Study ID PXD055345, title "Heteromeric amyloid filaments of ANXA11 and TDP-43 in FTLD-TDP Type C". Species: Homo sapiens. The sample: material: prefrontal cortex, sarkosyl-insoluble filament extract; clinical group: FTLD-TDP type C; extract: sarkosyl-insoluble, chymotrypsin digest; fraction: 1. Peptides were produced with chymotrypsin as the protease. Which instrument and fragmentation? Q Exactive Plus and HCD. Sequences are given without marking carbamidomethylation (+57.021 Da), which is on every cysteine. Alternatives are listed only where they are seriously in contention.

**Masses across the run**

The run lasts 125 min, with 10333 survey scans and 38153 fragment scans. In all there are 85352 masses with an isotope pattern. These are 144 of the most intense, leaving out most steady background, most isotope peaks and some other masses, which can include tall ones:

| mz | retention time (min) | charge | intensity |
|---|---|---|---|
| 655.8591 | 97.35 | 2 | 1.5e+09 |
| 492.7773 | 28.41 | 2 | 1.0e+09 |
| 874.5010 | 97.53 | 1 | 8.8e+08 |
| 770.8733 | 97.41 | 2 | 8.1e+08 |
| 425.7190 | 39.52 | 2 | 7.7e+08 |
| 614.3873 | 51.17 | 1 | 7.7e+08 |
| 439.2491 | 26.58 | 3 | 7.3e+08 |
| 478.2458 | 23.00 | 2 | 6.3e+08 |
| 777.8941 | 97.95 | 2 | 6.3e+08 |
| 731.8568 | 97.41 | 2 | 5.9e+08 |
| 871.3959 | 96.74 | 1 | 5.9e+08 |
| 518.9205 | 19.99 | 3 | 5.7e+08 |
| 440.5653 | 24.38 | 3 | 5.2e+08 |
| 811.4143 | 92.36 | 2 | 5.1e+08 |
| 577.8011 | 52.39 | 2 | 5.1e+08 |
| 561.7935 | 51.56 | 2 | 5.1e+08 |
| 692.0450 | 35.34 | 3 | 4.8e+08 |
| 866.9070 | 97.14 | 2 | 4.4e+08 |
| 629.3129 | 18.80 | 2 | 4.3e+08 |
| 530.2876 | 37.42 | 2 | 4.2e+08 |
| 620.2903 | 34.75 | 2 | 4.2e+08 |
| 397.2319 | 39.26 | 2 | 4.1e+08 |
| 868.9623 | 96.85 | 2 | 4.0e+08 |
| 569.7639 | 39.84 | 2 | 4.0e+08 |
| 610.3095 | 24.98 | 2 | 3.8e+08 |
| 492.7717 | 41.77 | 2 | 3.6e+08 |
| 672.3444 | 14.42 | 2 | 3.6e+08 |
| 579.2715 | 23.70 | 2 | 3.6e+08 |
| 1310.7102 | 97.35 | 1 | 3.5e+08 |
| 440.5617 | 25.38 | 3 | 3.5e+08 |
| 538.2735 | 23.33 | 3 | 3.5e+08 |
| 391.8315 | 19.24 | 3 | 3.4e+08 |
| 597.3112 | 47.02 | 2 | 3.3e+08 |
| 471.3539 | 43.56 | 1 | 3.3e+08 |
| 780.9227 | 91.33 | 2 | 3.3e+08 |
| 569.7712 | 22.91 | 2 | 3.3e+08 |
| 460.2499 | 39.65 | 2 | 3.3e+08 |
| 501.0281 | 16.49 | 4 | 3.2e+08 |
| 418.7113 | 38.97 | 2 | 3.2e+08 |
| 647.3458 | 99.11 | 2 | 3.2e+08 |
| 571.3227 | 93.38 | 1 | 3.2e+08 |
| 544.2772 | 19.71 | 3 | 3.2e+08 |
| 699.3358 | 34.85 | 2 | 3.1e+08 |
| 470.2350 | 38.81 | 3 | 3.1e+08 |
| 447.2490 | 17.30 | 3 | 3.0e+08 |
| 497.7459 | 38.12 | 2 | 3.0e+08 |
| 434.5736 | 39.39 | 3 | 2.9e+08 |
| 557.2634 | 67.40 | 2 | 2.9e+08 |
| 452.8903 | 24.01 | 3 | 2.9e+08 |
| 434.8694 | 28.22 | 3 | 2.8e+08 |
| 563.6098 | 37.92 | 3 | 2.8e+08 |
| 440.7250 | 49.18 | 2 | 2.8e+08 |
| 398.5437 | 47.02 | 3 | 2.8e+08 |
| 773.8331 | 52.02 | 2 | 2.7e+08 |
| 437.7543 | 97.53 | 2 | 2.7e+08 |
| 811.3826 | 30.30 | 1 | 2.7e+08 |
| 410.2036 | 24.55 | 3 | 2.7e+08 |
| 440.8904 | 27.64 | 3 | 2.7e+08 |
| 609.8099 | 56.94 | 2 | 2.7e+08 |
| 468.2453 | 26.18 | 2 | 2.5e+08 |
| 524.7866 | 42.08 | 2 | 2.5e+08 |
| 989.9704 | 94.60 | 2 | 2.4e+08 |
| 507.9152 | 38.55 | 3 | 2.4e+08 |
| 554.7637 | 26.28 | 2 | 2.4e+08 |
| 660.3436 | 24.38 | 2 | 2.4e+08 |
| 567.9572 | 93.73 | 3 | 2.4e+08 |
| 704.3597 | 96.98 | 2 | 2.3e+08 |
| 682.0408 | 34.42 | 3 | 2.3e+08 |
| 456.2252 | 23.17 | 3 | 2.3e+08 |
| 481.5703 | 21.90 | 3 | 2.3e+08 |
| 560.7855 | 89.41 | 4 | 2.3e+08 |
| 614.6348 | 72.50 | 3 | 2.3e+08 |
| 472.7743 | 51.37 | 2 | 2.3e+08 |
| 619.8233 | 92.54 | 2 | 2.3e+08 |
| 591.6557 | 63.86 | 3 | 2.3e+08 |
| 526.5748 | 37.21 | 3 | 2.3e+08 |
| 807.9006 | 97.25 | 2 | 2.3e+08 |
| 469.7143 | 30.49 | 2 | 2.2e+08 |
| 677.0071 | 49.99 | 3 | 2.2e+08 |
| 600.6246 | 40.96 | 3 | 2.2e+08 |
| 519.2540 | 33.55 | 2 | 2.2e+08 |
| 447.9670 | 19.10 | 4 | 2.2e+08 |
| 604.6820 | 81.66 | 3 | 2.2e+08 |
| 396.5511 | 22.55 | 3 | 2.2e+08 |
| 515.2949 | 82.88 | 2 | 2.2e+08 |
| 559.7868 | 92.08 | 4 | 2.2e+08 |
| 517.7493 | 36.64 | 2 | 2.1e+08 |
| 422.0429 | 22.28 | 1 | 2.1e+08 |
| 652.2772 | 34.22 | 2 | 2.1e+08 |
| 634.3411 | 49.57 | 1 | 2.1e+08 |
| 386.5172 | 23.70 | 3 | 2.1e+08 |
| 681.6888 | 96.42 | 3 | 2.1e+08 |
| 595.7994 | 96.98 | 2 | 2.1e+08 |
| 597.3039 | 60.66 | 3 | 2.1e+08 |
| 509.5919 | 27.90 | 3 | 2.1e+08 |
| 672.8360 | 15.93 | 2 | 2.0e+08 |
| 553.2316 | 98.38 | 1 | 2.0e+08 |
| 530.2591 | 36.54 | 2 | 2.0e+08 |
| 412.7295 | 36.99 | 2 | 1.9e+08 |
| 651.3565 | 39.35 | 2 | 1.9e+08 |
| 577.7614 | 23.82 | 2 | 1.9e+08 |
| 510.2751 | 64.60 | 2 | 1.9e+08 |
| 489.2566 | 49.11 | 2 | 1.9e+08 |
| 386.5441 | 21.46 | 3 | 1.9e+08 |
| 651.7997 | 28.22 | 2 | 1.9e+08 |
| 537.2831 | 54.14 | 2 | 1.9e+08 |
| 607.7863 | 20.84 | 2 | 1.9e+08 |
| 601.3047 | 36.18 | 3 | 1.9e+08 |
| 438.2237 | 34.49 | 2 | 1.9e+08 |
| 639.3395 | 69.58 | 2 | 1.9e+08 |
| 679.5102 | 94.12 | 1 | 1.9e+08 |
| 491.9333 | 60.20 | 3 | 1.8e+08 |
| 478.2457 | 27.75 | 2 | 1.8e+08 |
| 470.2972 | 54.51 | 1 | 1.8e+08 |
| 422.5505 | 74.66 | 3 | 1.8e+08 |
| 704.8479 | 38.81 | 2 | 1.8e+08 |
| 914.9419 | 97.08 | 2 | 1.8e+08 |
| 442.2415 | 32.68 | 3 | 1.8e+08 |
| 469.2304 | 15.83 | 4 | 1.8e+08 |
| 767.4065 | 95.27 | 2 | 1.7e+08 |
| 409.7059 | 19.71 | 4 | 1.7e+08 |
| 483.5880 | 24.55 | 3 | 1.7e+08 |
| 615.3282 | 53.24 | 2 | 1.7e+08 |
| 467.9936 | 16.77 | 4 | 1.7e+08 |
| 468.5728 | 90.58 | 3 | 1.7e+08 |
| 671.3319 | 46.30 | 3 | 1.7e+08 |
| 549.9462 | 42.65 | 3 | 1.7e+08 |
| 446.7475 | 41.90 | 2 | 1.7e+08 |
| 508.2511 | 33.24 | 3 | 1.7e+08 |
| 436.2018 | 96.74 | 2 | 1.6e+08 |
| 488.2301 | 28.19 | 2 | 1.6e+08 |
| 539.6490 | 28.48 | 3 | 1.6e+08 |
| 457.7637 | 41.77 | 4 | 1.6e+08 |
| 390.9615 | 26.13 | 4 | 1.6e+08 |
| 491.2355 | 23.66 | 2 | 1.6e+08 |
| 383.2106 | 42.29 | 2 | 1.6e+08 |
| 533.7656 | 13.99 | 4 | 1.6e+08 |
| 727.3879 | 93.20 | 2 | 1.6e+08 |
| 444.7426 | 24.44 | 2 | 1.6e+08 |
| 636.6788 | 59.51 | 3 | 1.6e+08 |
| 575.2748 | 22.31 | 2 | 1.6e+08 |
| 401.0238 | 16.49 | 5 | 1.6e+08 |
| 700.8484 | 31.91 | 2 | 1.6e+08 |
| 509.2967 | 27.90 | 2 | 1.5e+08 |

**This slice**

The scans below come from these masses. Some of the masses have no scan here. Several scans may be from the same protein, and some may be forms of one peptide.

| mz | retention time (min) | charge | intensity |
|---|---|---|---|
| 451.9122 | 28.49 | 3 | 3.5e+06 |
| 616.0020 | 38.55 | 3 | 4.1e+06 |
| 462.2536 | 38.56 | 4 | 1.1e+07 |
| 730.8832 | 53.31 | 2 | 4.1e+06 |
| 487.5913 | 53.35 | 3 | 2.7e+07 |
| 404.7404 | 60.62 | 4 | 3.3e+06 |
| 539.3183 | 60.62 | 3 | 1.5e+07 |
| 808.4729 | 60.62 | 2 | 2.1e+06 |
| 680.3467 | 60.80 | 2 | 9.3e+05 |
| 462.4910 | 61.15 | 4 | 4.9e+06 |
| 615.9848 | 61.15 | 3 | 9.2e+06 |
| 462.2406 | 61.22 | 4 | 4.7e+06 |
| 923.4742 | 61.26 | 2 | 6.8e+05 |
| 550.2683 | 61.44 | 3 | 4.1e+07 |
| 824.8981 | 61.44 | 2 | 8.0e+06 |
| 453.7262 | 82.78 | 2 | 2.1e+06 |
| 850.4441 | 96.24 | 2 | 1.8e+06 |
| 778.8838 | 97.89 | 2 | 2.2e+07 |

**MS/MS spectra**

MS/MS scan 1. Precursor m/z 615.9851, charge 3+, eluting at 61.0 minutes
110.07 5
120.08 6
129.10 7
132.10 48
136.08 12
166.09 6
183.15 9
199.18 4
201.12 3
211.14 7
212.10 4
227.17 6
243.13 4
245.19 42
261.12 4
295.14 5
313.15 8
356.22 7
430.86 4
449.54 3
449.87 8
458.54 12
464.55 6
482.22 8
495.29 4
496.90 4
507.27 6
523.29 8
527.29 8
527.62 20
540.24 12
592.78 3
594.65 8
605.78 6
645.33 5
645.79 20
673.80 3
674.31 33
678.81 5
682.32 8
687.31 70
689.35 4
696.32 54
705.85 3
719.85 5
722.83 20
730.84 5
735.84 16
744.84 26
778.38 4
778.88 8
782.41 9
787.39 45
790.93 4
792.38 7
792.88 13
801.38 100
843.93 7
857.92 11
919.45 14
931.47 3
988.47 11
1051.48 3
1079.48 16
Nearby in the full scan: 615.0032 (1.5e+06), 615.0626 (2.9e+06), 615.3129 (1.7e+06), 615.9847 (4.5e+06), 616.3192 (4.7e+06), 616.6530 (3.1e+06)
Fragment matches:
* 132.10 = y1 +L
* 245.19 = y2 +I
* 261.12 = b2 +YP
* 645.33 = b5 +EVR
* 919.45 = b7 +HH
* 1079.48 = b8 +C
* 540.24 = b8²⁺
* 645.79 = b10²⁺ +PN
* 696.32 = b11²⁺ +T
* 744.84 = b12²⁺ +P
* 801.38 = b13²⁺ +I
* 857.92 = b14²⁺ +I
* 227.17 = y2-H2O
* 687.31 = b11-H2O²⁺
* 735.84 = b12-H2O²⁺
* 792.38 = b13-H2O²⁺
* 792.88 = b13-NH3²⁺
* 1051.48 = a8
* 183.15 = int. PI-CO
* 211.14 = int. PI
* 212.10 = int. PN
* 295.14 = int. PNT-H2O
* 313.15 = int. PNT
* 523.29 = int. PNTPI
* 110.07 = imm(H)
* 136.08 = imm(Y)
Putative IDs: {"YPEVRHHCPNTPIIL": "99%"}

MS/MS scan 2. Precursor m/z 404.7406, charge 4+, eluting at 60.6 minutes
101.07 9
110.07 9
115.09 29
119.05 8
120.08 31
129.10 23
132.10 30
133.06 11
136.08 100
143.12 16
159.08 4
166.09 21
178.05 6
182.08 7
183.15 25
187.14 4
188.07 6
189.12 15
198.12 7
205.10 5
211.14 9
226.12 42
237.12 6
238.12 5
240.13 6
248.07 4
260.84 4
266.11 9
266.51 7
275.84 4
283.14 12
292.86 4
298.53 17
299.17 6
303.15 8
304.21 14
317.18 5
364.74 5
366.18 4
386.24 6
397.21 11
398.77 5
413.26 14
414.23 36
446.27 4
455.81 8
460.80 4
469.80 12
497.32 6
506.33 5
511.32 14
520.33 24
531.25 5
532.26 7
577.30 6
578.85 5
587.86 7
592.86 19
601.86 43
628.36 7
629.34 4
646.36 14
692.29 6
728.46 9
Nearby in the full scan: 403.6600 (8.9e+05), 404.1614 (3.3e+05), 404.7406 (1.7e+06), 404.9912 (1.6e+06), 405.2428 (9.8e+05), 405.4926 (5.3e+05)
Fragment matches:
* 132.10 = y1 +L
* 189.12 = y2 +G
* 317.18 = y3 +Q
* 414.23 = y4 +P
* 577.30 = y5 +Y
* 386.24 = b3 +KEK
* 728.46 = b6 +KLT
* 364.74 = b6²⁺
* 413.26 = b7²⁺ +P
* 275.84 = b7³⁺
* 469.80 = b8²⁺ +I
* 520.33 = b9²⁺ +T
* 601.86 = b10²⁺ +Y
* 299.17 = y3-H2O
* 397.21 = y4-NH3
* 240.13 = b2-H2O
* 460.80 = b8-H2O²⁺
* 511.32 = b9-H2O²⁺
* 592.86 = b10-H2O²⁺
* 183.15 = int. PI-CO
* 198.12 = int. PQ-CO
* 211.14 = int. PI
* 226.12 = int. PQ
* 283.14 = int. PQG
* 101.07 = imm(Q)
* 136.08 = imm(Y)
Putative IDs: {"KEKKLTPITYPQGL": "99%"}

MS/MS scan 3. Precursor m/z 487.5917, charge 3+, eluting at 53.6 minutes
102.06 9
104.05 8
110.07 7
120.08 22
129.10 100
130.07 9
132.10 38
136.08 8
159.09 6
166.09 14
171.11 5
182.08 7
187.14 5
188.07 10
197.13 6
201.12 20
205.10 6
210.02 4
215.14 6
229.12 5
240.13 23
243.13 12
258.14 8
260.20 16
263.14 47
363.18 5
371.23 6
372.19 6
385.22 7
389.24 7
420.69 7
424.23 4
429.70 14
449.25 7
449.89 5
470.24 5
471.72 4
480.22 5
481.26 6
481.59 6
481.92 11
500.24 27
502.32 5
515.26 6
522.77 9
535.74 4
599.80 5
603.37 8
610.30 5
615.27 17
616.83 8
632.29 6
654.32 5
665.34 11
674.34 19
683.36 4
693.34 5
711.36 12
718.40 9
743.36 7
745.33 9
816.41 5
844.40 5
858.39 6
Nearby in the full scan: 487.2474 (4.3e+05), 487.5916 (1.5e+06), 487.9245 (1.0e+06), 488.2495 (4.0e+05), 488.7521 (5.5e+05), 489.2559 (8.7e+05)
Fragment matches:
* 132.10 = y1 +L
* 260.20 = y2 +K
* 389.24 = y3 +E
* 502.32 = y4 +I
* 603.37 = y5 +T
* 718.40 = y6 +D
* 481.26 = y8²⁺ +DK
* 616.83 = y10²⁺ +RD
* 449.25 = y11³⁺ +L
* 229.12 = b2 +DL
* 385.22 = b3 +R
* 500.24 = b4 +D
* 615.27 = b5 +D
* 743.36 = b6 +K
* 372.19 = b6²⁺
* 858.39 = b7 +D
* 429.70 = b7²⁺
* 480.22 = b8²⁺ +T
* 665.34 = b11²⁺ +IEK
* 371.23 = y3-H2O
* 363.18 = b6-H2O²⁺
* 420.69 = b7-H2O²⁺
* 471.72 = b8-NH3²⁺
* 201.12 = a2
* 481.59 = precursor-H2O³⁺
* 481.92 = precursor-NH3³⁺
* 515.26 = int. RDDK
* 102.06 = imm(E)
Putative IDs: {"DLRDDKDTIEKL": "99%"}

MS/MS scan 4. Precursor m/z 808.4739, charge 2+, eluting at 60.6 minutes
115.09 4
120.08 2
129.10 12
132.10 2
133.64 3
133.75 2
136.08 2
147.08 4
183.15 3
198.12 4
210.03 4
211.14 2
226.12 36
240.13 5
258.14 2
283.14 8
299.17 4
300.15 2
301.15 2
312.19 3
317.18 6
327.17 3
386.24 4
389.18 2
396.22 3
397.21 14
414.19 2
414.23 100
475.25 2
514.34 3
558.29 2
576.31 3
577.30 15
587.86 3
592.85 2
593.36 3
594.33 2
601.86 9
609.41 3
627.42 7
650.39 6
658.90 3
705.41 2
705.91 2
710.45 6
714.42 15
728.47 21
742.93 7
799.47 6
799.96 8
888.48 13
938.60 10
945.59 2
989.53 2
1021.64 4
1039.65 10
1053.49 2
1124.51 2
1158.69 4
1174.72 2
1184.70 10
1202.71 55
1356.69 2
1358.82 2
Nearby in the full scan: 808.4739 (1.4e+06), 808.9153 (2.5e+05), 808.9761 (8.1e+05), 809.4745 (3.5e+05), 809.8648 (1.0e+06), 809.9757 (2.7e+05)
The same neutral mass as scan 2, in a different charge state and at about the same time. Shared peaks include scan 2's b3, b6, b10²⁺, y1, y3, y4 and y5.
Fragment matches:
* 132.10 = y1 +L
* 317.18 = y3 +QG
* 414.23 = y4 +P
* 577.30 = y5 +Y
* 888.48 = y8 +PIT
* 989.53 = y9 +T
* 258.14 = b2 +KE
* 386.24 = b3 +K
* 514.34 = b4 +K
* 627.42 = b5 +L
* 728.47 = b6 +T
* 938.60 = b8 +PI
* 1039.65 = b9 +T
* 1202.71 = b10 +Y
* 601.86 = b10²⁺
* 650.39 = b11²⁺ +P
* 714.42 = b12²⁺ +Q
* 742.93 = b13²⁺ +G
* 299.17 = y3-H2O
* 300.15 = y3-NH3
* 396.22 = y4-H2O
* 397.21 = y4-NH3
* 240.13 = b2-H2O
* 609.41 = b5-H2O
* 710.45 = b6-H2O
* 1021.64 = b9-H2O
* 1184.70 = b10-H2O
* 592.85 = b10-H2O²⁺
* 705.41 = b12-H2O²⁺
* 705.91 = b12-NH3²⁺
* 1174.72 = a10
* 799.47 = precursor-H2O²⁺
* 799.96 = precursor-NH3²⁺
* 183.15 = int. PI-CO
* 198.12 = int. PQ-CO
* 211.14 = int. PI
* 226.12 = int. PQ
* 283.14 = int. PQG
* 312.19 = int. LTP
* 389.18 = int. YPQ
* 475.25 = int. PITY
* 136.08 = imm(Y)
* 593.36 = b10-H2O²⁺ iso1
Putative IDs: {"KEKKLTPITYPQGL": "99%"}

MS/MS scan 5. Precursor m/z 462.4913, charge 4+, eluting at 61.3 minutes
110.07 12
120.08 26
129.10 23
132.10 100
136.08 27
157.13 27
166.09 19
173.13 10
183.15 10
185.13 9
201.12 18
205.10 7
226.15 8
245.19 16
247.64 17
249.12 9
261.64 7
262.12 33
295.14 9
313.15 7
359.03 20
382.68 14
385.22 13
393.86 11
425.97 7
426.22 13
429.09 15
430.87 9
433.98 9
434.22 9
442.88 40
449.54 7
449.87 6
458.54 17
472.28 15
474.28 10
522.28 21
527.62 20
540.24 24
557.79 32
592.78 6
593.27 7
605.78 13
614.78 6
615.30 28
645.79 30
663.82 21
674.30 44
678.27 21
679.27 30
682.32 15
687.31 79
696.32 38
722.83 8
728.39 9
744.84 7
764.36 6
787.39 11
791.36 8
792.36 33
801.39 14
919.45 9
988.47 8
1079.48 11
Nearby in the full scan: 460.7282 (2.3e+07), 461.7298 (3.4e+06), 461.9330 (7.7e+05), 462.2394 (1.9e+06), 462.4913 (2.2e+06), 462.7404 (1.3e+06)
Fragment matches:
* 132.10 = y1 +L
* 245.19 = y2 +I
* 919.45 = b7
* 1079.48 = b8 +C
* 540.24 = b8²⁺
* 645.79 = b10²⁺ +PN
* 430.87 = b10³⁺
* 696.32 = b11²⁺ +T
* 744.84 = b12²⁺ +P
* 801.39 = b13²⁺ +I
* 687.31 = b11-H2O²⁺
* 295.14 = int. PNT-H2O
* 313.15 = int. PNT
* 385.22 = int. EVR
* 522.28 = int. EVRH
* 110.07 = imm(H)
* 136.08 = imm(Y)
Putative IDs: {"YPEVRHHCPNTPIIL with an M+1 precursor": "99%"}

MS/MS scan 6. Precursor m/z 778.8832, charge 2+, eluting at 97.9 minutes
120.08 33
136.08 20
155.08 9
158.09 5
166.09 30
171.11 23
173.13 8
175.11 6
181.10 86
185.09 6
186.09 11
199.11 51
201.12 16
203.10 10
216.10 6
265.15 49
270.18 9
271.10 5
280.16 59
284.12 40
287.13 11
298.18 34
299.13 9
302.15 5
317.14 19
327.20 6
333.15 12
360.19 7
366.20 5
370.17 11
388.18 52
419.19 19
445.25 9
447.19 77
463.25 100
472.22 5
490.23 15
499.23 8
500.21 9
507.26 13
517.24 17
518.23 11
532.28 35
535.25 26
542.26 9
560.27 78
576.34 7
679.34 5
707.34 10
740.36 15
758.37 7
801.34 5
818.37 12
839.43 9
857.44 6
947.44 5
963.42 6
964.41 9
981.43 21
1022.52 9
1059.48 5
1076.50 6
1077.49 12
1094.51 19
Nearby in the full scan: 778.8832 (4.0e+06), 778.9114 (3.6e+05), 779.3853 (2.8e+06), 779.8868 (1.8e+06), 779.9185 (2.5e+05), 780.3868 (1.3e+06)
Fragment matches:
* 166.09 = y1 +F
* 265.15 = y2 +V
* 366.20 = y3 +T
* 463.25 = y4 +P
* 576.34 = y5 +I
* 1022.52 = y9
* 203.10 = b2 +TT
* 317.14 = b3 +N
* 388.18 = b4 +A
* 535.25 = b5 +F
* 818.37 = b8 +PGE
* 981.43 = b9 +Y
* 1094.51 = b10 +I
* 445.25 = y4-H2O
* 185.09 = b2-H2O
* 299.13 = b3-H2O
* 370.17 = b4-H2O
* 517.24 = b5-H2O
* 518.23 = b5-NH3
* 801.34 = b8-NH3
* 963.42 = b9-H2O
* 964.41 = b9-NH3
* 1076.50 = b10-H2O
* 1077.49 = b10-NH3
* 175.11 = a2
* 360.19 = a4
* 507.26 = a5
* 155.08 = int. PG
* 158.09 = int. NA-CO
* 171.11 = int. PT-CO
* 173.13 = int. TV-CO
* 181.10 = int. PT-H2O
* 186.09 = int. NA
* 199.11 = int. PT
* 201.12 = int. TV
* 216.10 = int. TN
* 280.16 = int. PTV-H2O
* 284.12 = int. PGE
* 287.13 = int. TNA
* 298.18 = int. PTV
* 302.15 = int. FPG
* 333.15 = int. NAF
* 447.19 = int. PGEY
* 560.27 = int. PGEYI
* 120.08 = imm(F)
* 136.08 = imm(Y)
Putative IDs: {"TTNAFPGEYIPTVF": "99%"}

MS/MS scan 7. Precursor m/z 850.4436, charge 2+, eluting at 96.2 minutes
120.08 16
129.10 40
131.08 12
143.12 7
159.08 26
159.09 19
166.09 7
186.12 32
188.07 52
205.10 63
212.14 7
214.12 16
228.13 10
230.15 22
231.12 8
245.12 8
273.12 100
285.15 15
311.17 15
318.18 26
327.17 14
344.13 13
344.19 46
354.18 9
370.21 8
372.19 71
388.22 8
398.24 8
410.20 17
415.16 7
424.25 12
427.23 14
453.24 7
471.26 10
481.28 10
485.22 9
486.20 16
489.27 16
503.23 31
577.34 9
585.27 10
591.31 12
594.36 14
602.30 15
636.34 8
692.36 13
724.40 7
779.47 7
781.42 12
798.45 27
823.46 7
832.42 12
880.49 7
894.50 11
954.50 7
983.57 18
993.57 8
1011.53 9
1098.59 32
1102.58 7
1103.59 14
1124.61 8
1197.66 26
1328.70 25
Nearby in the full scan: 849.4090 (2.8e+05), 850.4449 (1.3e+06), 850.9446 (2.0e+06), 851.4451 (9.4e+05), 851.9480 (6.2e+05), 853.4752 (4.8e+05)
Fragment matches:
* 205.10 = y1 +W
* 318.18 = y2 +L
* 798.45 = y7
* 983.57 = y9 +GK
* 1098.59 = y10 +D
* 1197.66 = y11 +V
* 1328.70 = y12 +M
* 159.08 = b2 +SA
* 273.12 = b3 +N
* 372.19 = b4 +V
* 503.23 = b5 +M
* 602.30 = b6 +V
* 781.42 = y7-NH3
* 354.18 = b4-H2O
* 485.22 = b5-H2O
* 486.20 = b5-NH3
* 585.27 = b6-NH3
* 131.08 = a2
* 245.12 = a3
* 344.19 = a4
* 186.12 = int. GK
* 214.12 = int. NV
* 228.13 = int. NL
* 231.12 = int. VM
* 285.15 = int. ANV
* 311.17 = int. PVN
* 398.24 = int. NLGL
* 424.25 = int. PVNL
* 481.28 = int. PVNLG
* 594.36 = int. PVNLGL
* 159.09 = imm(W)
Putative IDs: {"SANVMVDGKPVNLGLW": "99%"}

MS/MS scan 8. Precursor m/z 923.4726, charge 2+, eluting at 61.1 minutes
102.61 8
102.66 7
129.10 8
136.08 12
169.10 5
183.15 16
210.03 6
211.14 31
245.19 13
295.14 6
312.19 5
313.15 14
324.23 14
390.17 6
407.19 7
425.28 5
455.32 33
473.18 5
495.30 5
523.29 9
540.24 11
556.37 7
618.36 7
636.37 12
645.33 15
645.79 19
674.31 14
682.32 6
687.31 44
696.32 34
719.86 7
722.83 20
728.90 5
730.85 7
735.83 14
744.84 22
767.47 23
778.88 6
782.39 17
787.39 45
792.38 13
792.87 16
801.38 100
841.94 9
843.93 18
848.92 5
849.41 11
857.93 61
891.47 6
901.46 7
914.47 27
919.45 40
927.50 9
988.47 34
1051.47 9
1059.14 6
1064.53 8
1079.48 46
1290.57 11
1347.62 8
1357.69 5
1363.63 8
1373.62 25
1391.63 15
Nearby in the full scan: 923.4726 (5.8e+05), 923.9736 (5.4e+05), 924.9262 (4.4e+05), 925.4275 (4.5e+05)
Same neutral mass as scan 1, at another charge and at about the same time. Shared peaks include that scan's b8, b8²⁺, b10²⁺, b11²⁺, b12²⁺, b13²⁺, b14²⁺ and y2.
Fragment matches:
* 245.19 = y2 +IL
* 455.32 = y4 +PI
* 556.37 = y5 +T
* 767.47 = y7 +PN
* 927.50 = y8 +C
* 728.90 = y12²⁺
* 841.94 = y14²⁺ +PE
* 390.17 = b3 +YPE
* 645.33 = b5 +VR
* 782.39 = b6 +H
* 919.45 = b7 +H
* 1079.48 = b8 +C
* 540.24 = b8²⁺
* 1290.57 = b10 +PN
* 645.79 = b10²⁺
* 1391.63 = b11 +T
* 696.32 = b11²⁺
* 744.84 = b12²⁺ +P
* 801.38 = b13²⁺ +I
* 857.93 = b14²⁺ +I
* 1373.62 = b11-H2O
* 687.31 = b11-H2O²⁺
* 735.83 = b12-H2O²⁺
* 792.38 = b13-H2O²⁺
* 792.87 = b13-NH3²⁺
* 848.92 = b14-H2O²⁺
* 849.41 = b14-NH3²⁺
* 1363.63 = a11
* 914.47 = precursor-H2O²⁺
* 183.15 = int. PI-CO
* 211.14 = int. PI
* 295.14 = int. PNT-H2O
* 312.19 = int. TPI
* 313.15 = int. PNT
* 324.23 = int. PII
* 425.28 = int. TPII
* 473.18 = int. CPNT
* 523.29 = int. PNTPI
* 636.37 = int. PNTPII
* 136.08 = imm(Y)
Putative IDs: {"YPEVRHHCPNTPIIL": "99%"}

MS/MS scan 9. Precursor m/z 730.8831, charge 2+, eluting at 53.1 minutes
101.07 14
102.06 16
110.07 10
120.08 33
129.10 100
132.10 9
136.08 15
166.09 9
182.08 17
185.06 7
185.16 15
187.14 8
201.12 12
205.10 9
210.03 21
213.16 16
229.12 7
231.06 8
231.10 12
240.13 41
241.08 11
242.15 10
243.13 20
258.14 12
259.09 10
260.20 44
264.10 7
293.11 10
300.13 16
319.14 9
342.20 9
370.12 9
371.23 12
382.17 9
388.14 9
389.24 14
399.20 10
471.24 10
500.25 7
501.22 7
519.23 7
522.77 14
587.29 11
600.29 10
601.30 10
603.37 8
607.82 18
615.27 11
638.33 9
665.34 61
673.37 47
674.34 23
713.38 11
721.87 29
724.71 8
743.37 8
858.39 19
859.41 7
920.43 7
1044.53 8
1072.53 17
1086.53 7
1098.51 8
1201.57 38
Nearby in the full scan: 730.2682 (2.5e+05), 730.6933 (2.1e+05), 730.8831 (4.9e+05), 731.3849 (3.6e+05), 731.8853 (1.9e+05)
The same neutral mass as scan 3, at another charge and at about the same time. Shared peaks include scan 3's b5, b6, b7, b11²⁺, y1, y2, y3 and y5.
Fragment matches:
* 132.10 = y1 +L
* 260.20 = y2 +K
* 389.24 = y3 +E
* 603.37 = y5 +TI
* 673.37 = y11²⁺
* 229.12 = b2 +DL
* 500.25 = b4 +RD
* 615.27 = b5 +D
* 743.37 = b6 +K
* 858.39 = b7 +D
* 1072.53 = b9 +TI
* 1201.57 = b10 +E
* 601.30 = b10²⁺
* 665.34 = b11²⁺ +K
* 371.23 = y3-H2O
* 607.82 = y10-H2O²⁺
* 201.12 = a2
* 1044.53 = a9
* 721.87 = precursor-H2O²⁺
* 102.06 = imm(E)
Putative IDs: {"DLRDDKDTIEKL": "99%"}

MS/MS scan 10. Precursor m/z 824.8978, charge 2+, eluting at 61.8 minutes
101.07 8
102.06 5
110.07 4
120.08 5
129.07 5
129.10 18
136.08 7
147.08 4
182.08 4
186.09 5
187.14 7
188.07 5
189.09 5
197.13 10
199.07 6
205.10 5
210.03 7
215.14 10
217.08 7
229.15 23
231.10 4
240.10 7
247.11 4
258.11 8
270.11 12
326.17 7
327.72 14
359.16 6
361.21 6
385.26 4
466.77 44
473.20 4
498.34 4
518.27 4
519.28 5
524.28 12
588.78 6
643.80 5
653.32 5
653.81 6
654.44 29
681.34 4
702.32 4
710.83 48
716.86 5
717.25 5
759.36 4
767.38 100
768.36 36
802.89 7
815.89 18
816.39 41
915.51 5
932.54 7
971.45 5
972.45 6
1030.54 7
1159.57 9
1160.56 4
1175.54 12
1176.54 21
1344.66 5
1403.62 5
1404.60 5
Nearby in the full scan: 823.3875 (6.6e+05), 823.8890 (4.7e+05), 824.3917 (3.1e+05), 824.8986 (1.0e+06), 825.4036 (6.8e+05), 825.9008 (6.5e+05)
Fragment matches:
* 229.15 = y2 +PL
* 385.26 = y3 +R
* 498.34 = y4 +L
* 654.44 = y5 +R
* 466.77 = y7²⁺ +YD
* 524.28 = y8²⁺ +D
* 681.34 = y11²⁺ +GQE
* 716.86 = y12²⁺ +A
* 767.38 = y13²⁺ +T
* 217.08 = b2 +DT
* 473.20 = b5 +AGQ
* 710.83 = b12²⁺
* 759.36 = b13²⁺ +P
* 915.51 = y7-NH3
* 1030.54 = y8-NH3
* 1159.57 = y9-NH3
* 1344.66 = y11-NH3
* 199.07 = b2-H2O
* 270.11 = b3-H2O
* 1403.62 = b12-NH3
* 702.32 = b12-NH3²⁺
* 189.09 = a2
* 815.89 = precursor-H2O²⁺
* 816.39 = precursor-NH3²⁺
* 129.07 = int. AG
* 186.09 = int. GQ
* 240.10 = int. QE-H2O
* 258.11 = int. QE
* 101.07 = imm(Q)
* 102.06 = imm(E)
* 136.08 = imm(Y)
Putative IDs: {"DTAGQEDYDRLRPL": "99%"}

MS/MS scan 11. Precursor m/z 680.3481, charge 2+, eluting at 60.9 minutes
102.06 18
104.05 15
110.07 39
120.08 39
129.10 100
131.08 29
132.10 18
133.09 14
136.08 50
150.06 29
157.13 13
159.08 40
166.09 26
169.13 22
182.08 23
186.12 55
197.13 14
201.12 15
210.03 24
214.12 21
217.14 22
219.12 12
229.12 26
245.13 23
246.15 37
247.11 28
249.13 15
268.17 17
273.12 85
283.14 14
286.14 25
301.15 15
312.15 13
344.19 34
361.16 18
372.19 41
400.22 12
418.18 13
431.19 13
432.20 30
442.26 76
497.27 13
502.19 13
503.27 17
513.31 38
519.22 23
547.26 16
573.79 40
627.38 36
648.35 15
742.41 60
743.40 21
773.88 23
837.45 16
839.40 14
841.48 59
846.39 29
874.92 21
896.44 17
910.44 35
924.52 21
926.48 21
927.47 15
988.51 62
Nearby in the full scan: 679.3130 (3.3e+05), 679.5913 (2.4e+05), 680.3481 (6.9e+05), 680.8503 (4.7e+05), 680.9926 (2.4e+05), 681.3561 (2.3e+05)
Relative to scan 7, the neutral mass is about 340.19 Da lighter. The peaks in common include that scan's b2, b3 and b4. Shifted by that mass: that scan's y12 to 988.51 (y9 here).
Fragment matches:
* 132.10 = y1 +L
* 246.15 = y2 +N
* 442.26 = y4 +PV
* 627.38 = y6 +GK
* 742.41 = y7 +D
* 841.48 = y8 +V
* 988.51 = y9 +M[+15.9949]
* 159.08 = b2 +SA
* 273.12 = b3 +N
* 372.19 = b4 +V
* 519.22 = b5 +M[+15.9949]
* 229.12 = y2-NH3
* 924.52 = y9-CH4SO
* 502.19 = b5-NH3
* 131.08 = a2
* 344.19 = a4
* 301.15 = int. DGK
* 361.16 = int. NVM[+15.9949]
* 104.05 = imm(M)
Putative IDs: {"SANVM[+15.9949]VDGKPVNL": "99%"}

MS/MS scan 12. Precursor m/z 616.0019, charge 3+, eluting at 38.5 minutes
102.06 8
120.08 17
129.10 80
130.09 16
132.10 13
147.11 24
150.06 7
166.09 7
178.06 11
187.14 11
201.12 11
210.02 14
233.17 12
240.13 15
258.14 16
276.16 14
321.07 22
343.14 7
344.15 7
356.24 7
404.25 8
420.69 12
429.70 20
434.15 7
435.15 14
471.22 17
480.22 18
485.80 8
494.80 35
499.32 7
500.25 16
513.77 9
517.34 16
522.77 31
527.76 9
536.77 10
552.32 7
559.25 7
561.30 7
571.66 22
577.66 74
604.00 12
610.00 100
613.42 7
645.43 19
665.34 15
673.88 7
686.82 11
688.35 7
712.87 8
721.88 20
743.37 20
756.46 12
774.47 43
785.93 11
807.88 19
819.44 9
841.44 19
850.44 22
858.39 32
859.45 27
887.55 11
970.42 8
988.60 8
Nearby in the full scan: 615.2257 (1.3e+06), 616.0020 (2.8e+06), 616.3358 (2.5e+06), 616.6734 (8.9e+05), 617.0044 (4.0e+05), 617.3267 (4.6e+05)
Compared with scan 3, the neutral mass is about 385.23 Da heavier. Shared peaks include scan 3's b4, b6, b7, b7²⁺, b8²⁺ and b11²⁺. Shifted by that mass: scan 3's y1 to 517.34 (y4 here), y2 to 645.43 (y5 here), y3 to 774.47 (y6 here), y4 to 887.55 (y7 here), y5 to 988.60 (y8 here).
Fragment matches:
* 147.11 = y1 +K
* 276.16 = y2 +E
* 404.25 = y3 +K
* 517.34 = y4 +L
* 645.43 = y5 +K
* 774.47 = y6 +E
* 887.55 = y7 +I
* 988.60 = y8 +T
* 494.80 = y8²⁺
* 552.32 = y9²⁺ +D
* 673.88 = y11²⁺ +DK
* 577.66 = y14³⁺ +LRD
* 500.25 = b4
* 743.37 = b6 +DK
* 858.39 = b7 +D
* 429.70 = b7²⁺
* 480.22 = b8²⁺ +T
* 536.77 = b9²⁺ +I
* 665.34 = b11²⁺ +EK
* 721.88 = b12²⁺ +L
* 785.93 = b13²⁺ +K
* 850.44 = b14²⁺ +E
* 129.10 = y1-H2O
* 130.09 = y1-NH3
* 258.14 = y2-H2O
* 499.32 = y4-H2O
* 756.46 = y6-H2O
* 485.80 = y8-H2O²⁺
* 420.69 = b7-H2O²⁺
* 471.22 = b8-H2O²⁺
* 527.76 = b9-H2O²⁺
* 712.87 = b12-H2O²⁺
* 841.44 = b14-H2O²⁺
* 201.12 = a2
* 610.00 = precursor-H2O³⁺
* 102.06 = imm(E)
Putative IDs: {"DLRDDKDTIEKLKEK": "99%"}

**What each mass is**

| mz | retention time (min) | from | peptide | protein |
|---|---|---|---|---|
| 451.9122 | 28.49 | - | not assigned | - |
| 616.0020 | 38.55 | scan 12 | DLRDDKDTIEKLKEK | RAC1 (or a close relative) |
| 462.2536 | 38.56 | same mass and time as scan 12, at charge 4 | DLRDDKDTIEKLKEK | RAC1 (or a close relative) |
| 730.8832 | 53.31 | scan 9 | DLRDDKDTIEKL | RAC1 (or a close relative) |
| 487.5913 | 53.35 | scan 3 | DLRDDKDTIEKL | RAC1 (or a close relative) |
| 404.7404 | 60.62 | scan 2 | KEKKLTPITYPQGL | RAC1 |
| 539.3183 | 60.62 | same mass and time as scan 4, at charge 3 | KEKKLTPITYPQGL | RAC1 |
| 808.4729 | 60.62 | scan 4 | KEKKLTPITYPQGL | RAC1 |
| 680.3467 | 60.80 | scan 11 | SANVM[+15.9949]VDGKPVNL | RAC1 (or a close relative) |
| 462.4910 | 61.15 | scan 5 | YPEVRHHCPNTPIIL with an M+1 precursor | RAC1 |
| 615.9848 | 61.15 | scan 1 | YPEVRHHCPNTPIIL | RAC1 |
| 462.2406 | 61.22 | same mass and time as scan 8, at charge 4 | YPEVRHHCPNTPIIL | RAC1 |
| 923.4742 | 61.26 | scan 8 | YPEVRHHCPNTPIIL | RAC1 |
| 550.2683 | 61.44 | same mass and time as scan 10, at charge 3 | DTAGQEDYDRLRPL | RAC1 (or a close relative) |
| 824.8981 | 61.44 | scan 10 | DTAGQEDYDRLRPL | RAC1 (or a close relative) |
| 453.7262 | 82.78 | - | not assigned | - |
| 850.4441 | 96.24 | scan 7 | SANVMVDGKPVNLGLW | RAC1 (or a close relative) |
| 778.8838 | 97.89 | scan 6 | TTNAFPGEYIPTVF | RAC1 (or a close relative) |

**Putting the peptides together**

- Scans 1, 2, 3, 4, 5, 6, 7, 8, 9, 10, 11 and 12: 8 peptides of Ras-related C3 botulinum toxin substrate 1 (RAC1, P63000). These scans cover residues 24-37, 41-70, 98-112 and 118-143 of its 192 residues. 6 of the peptides could also come from a close relative.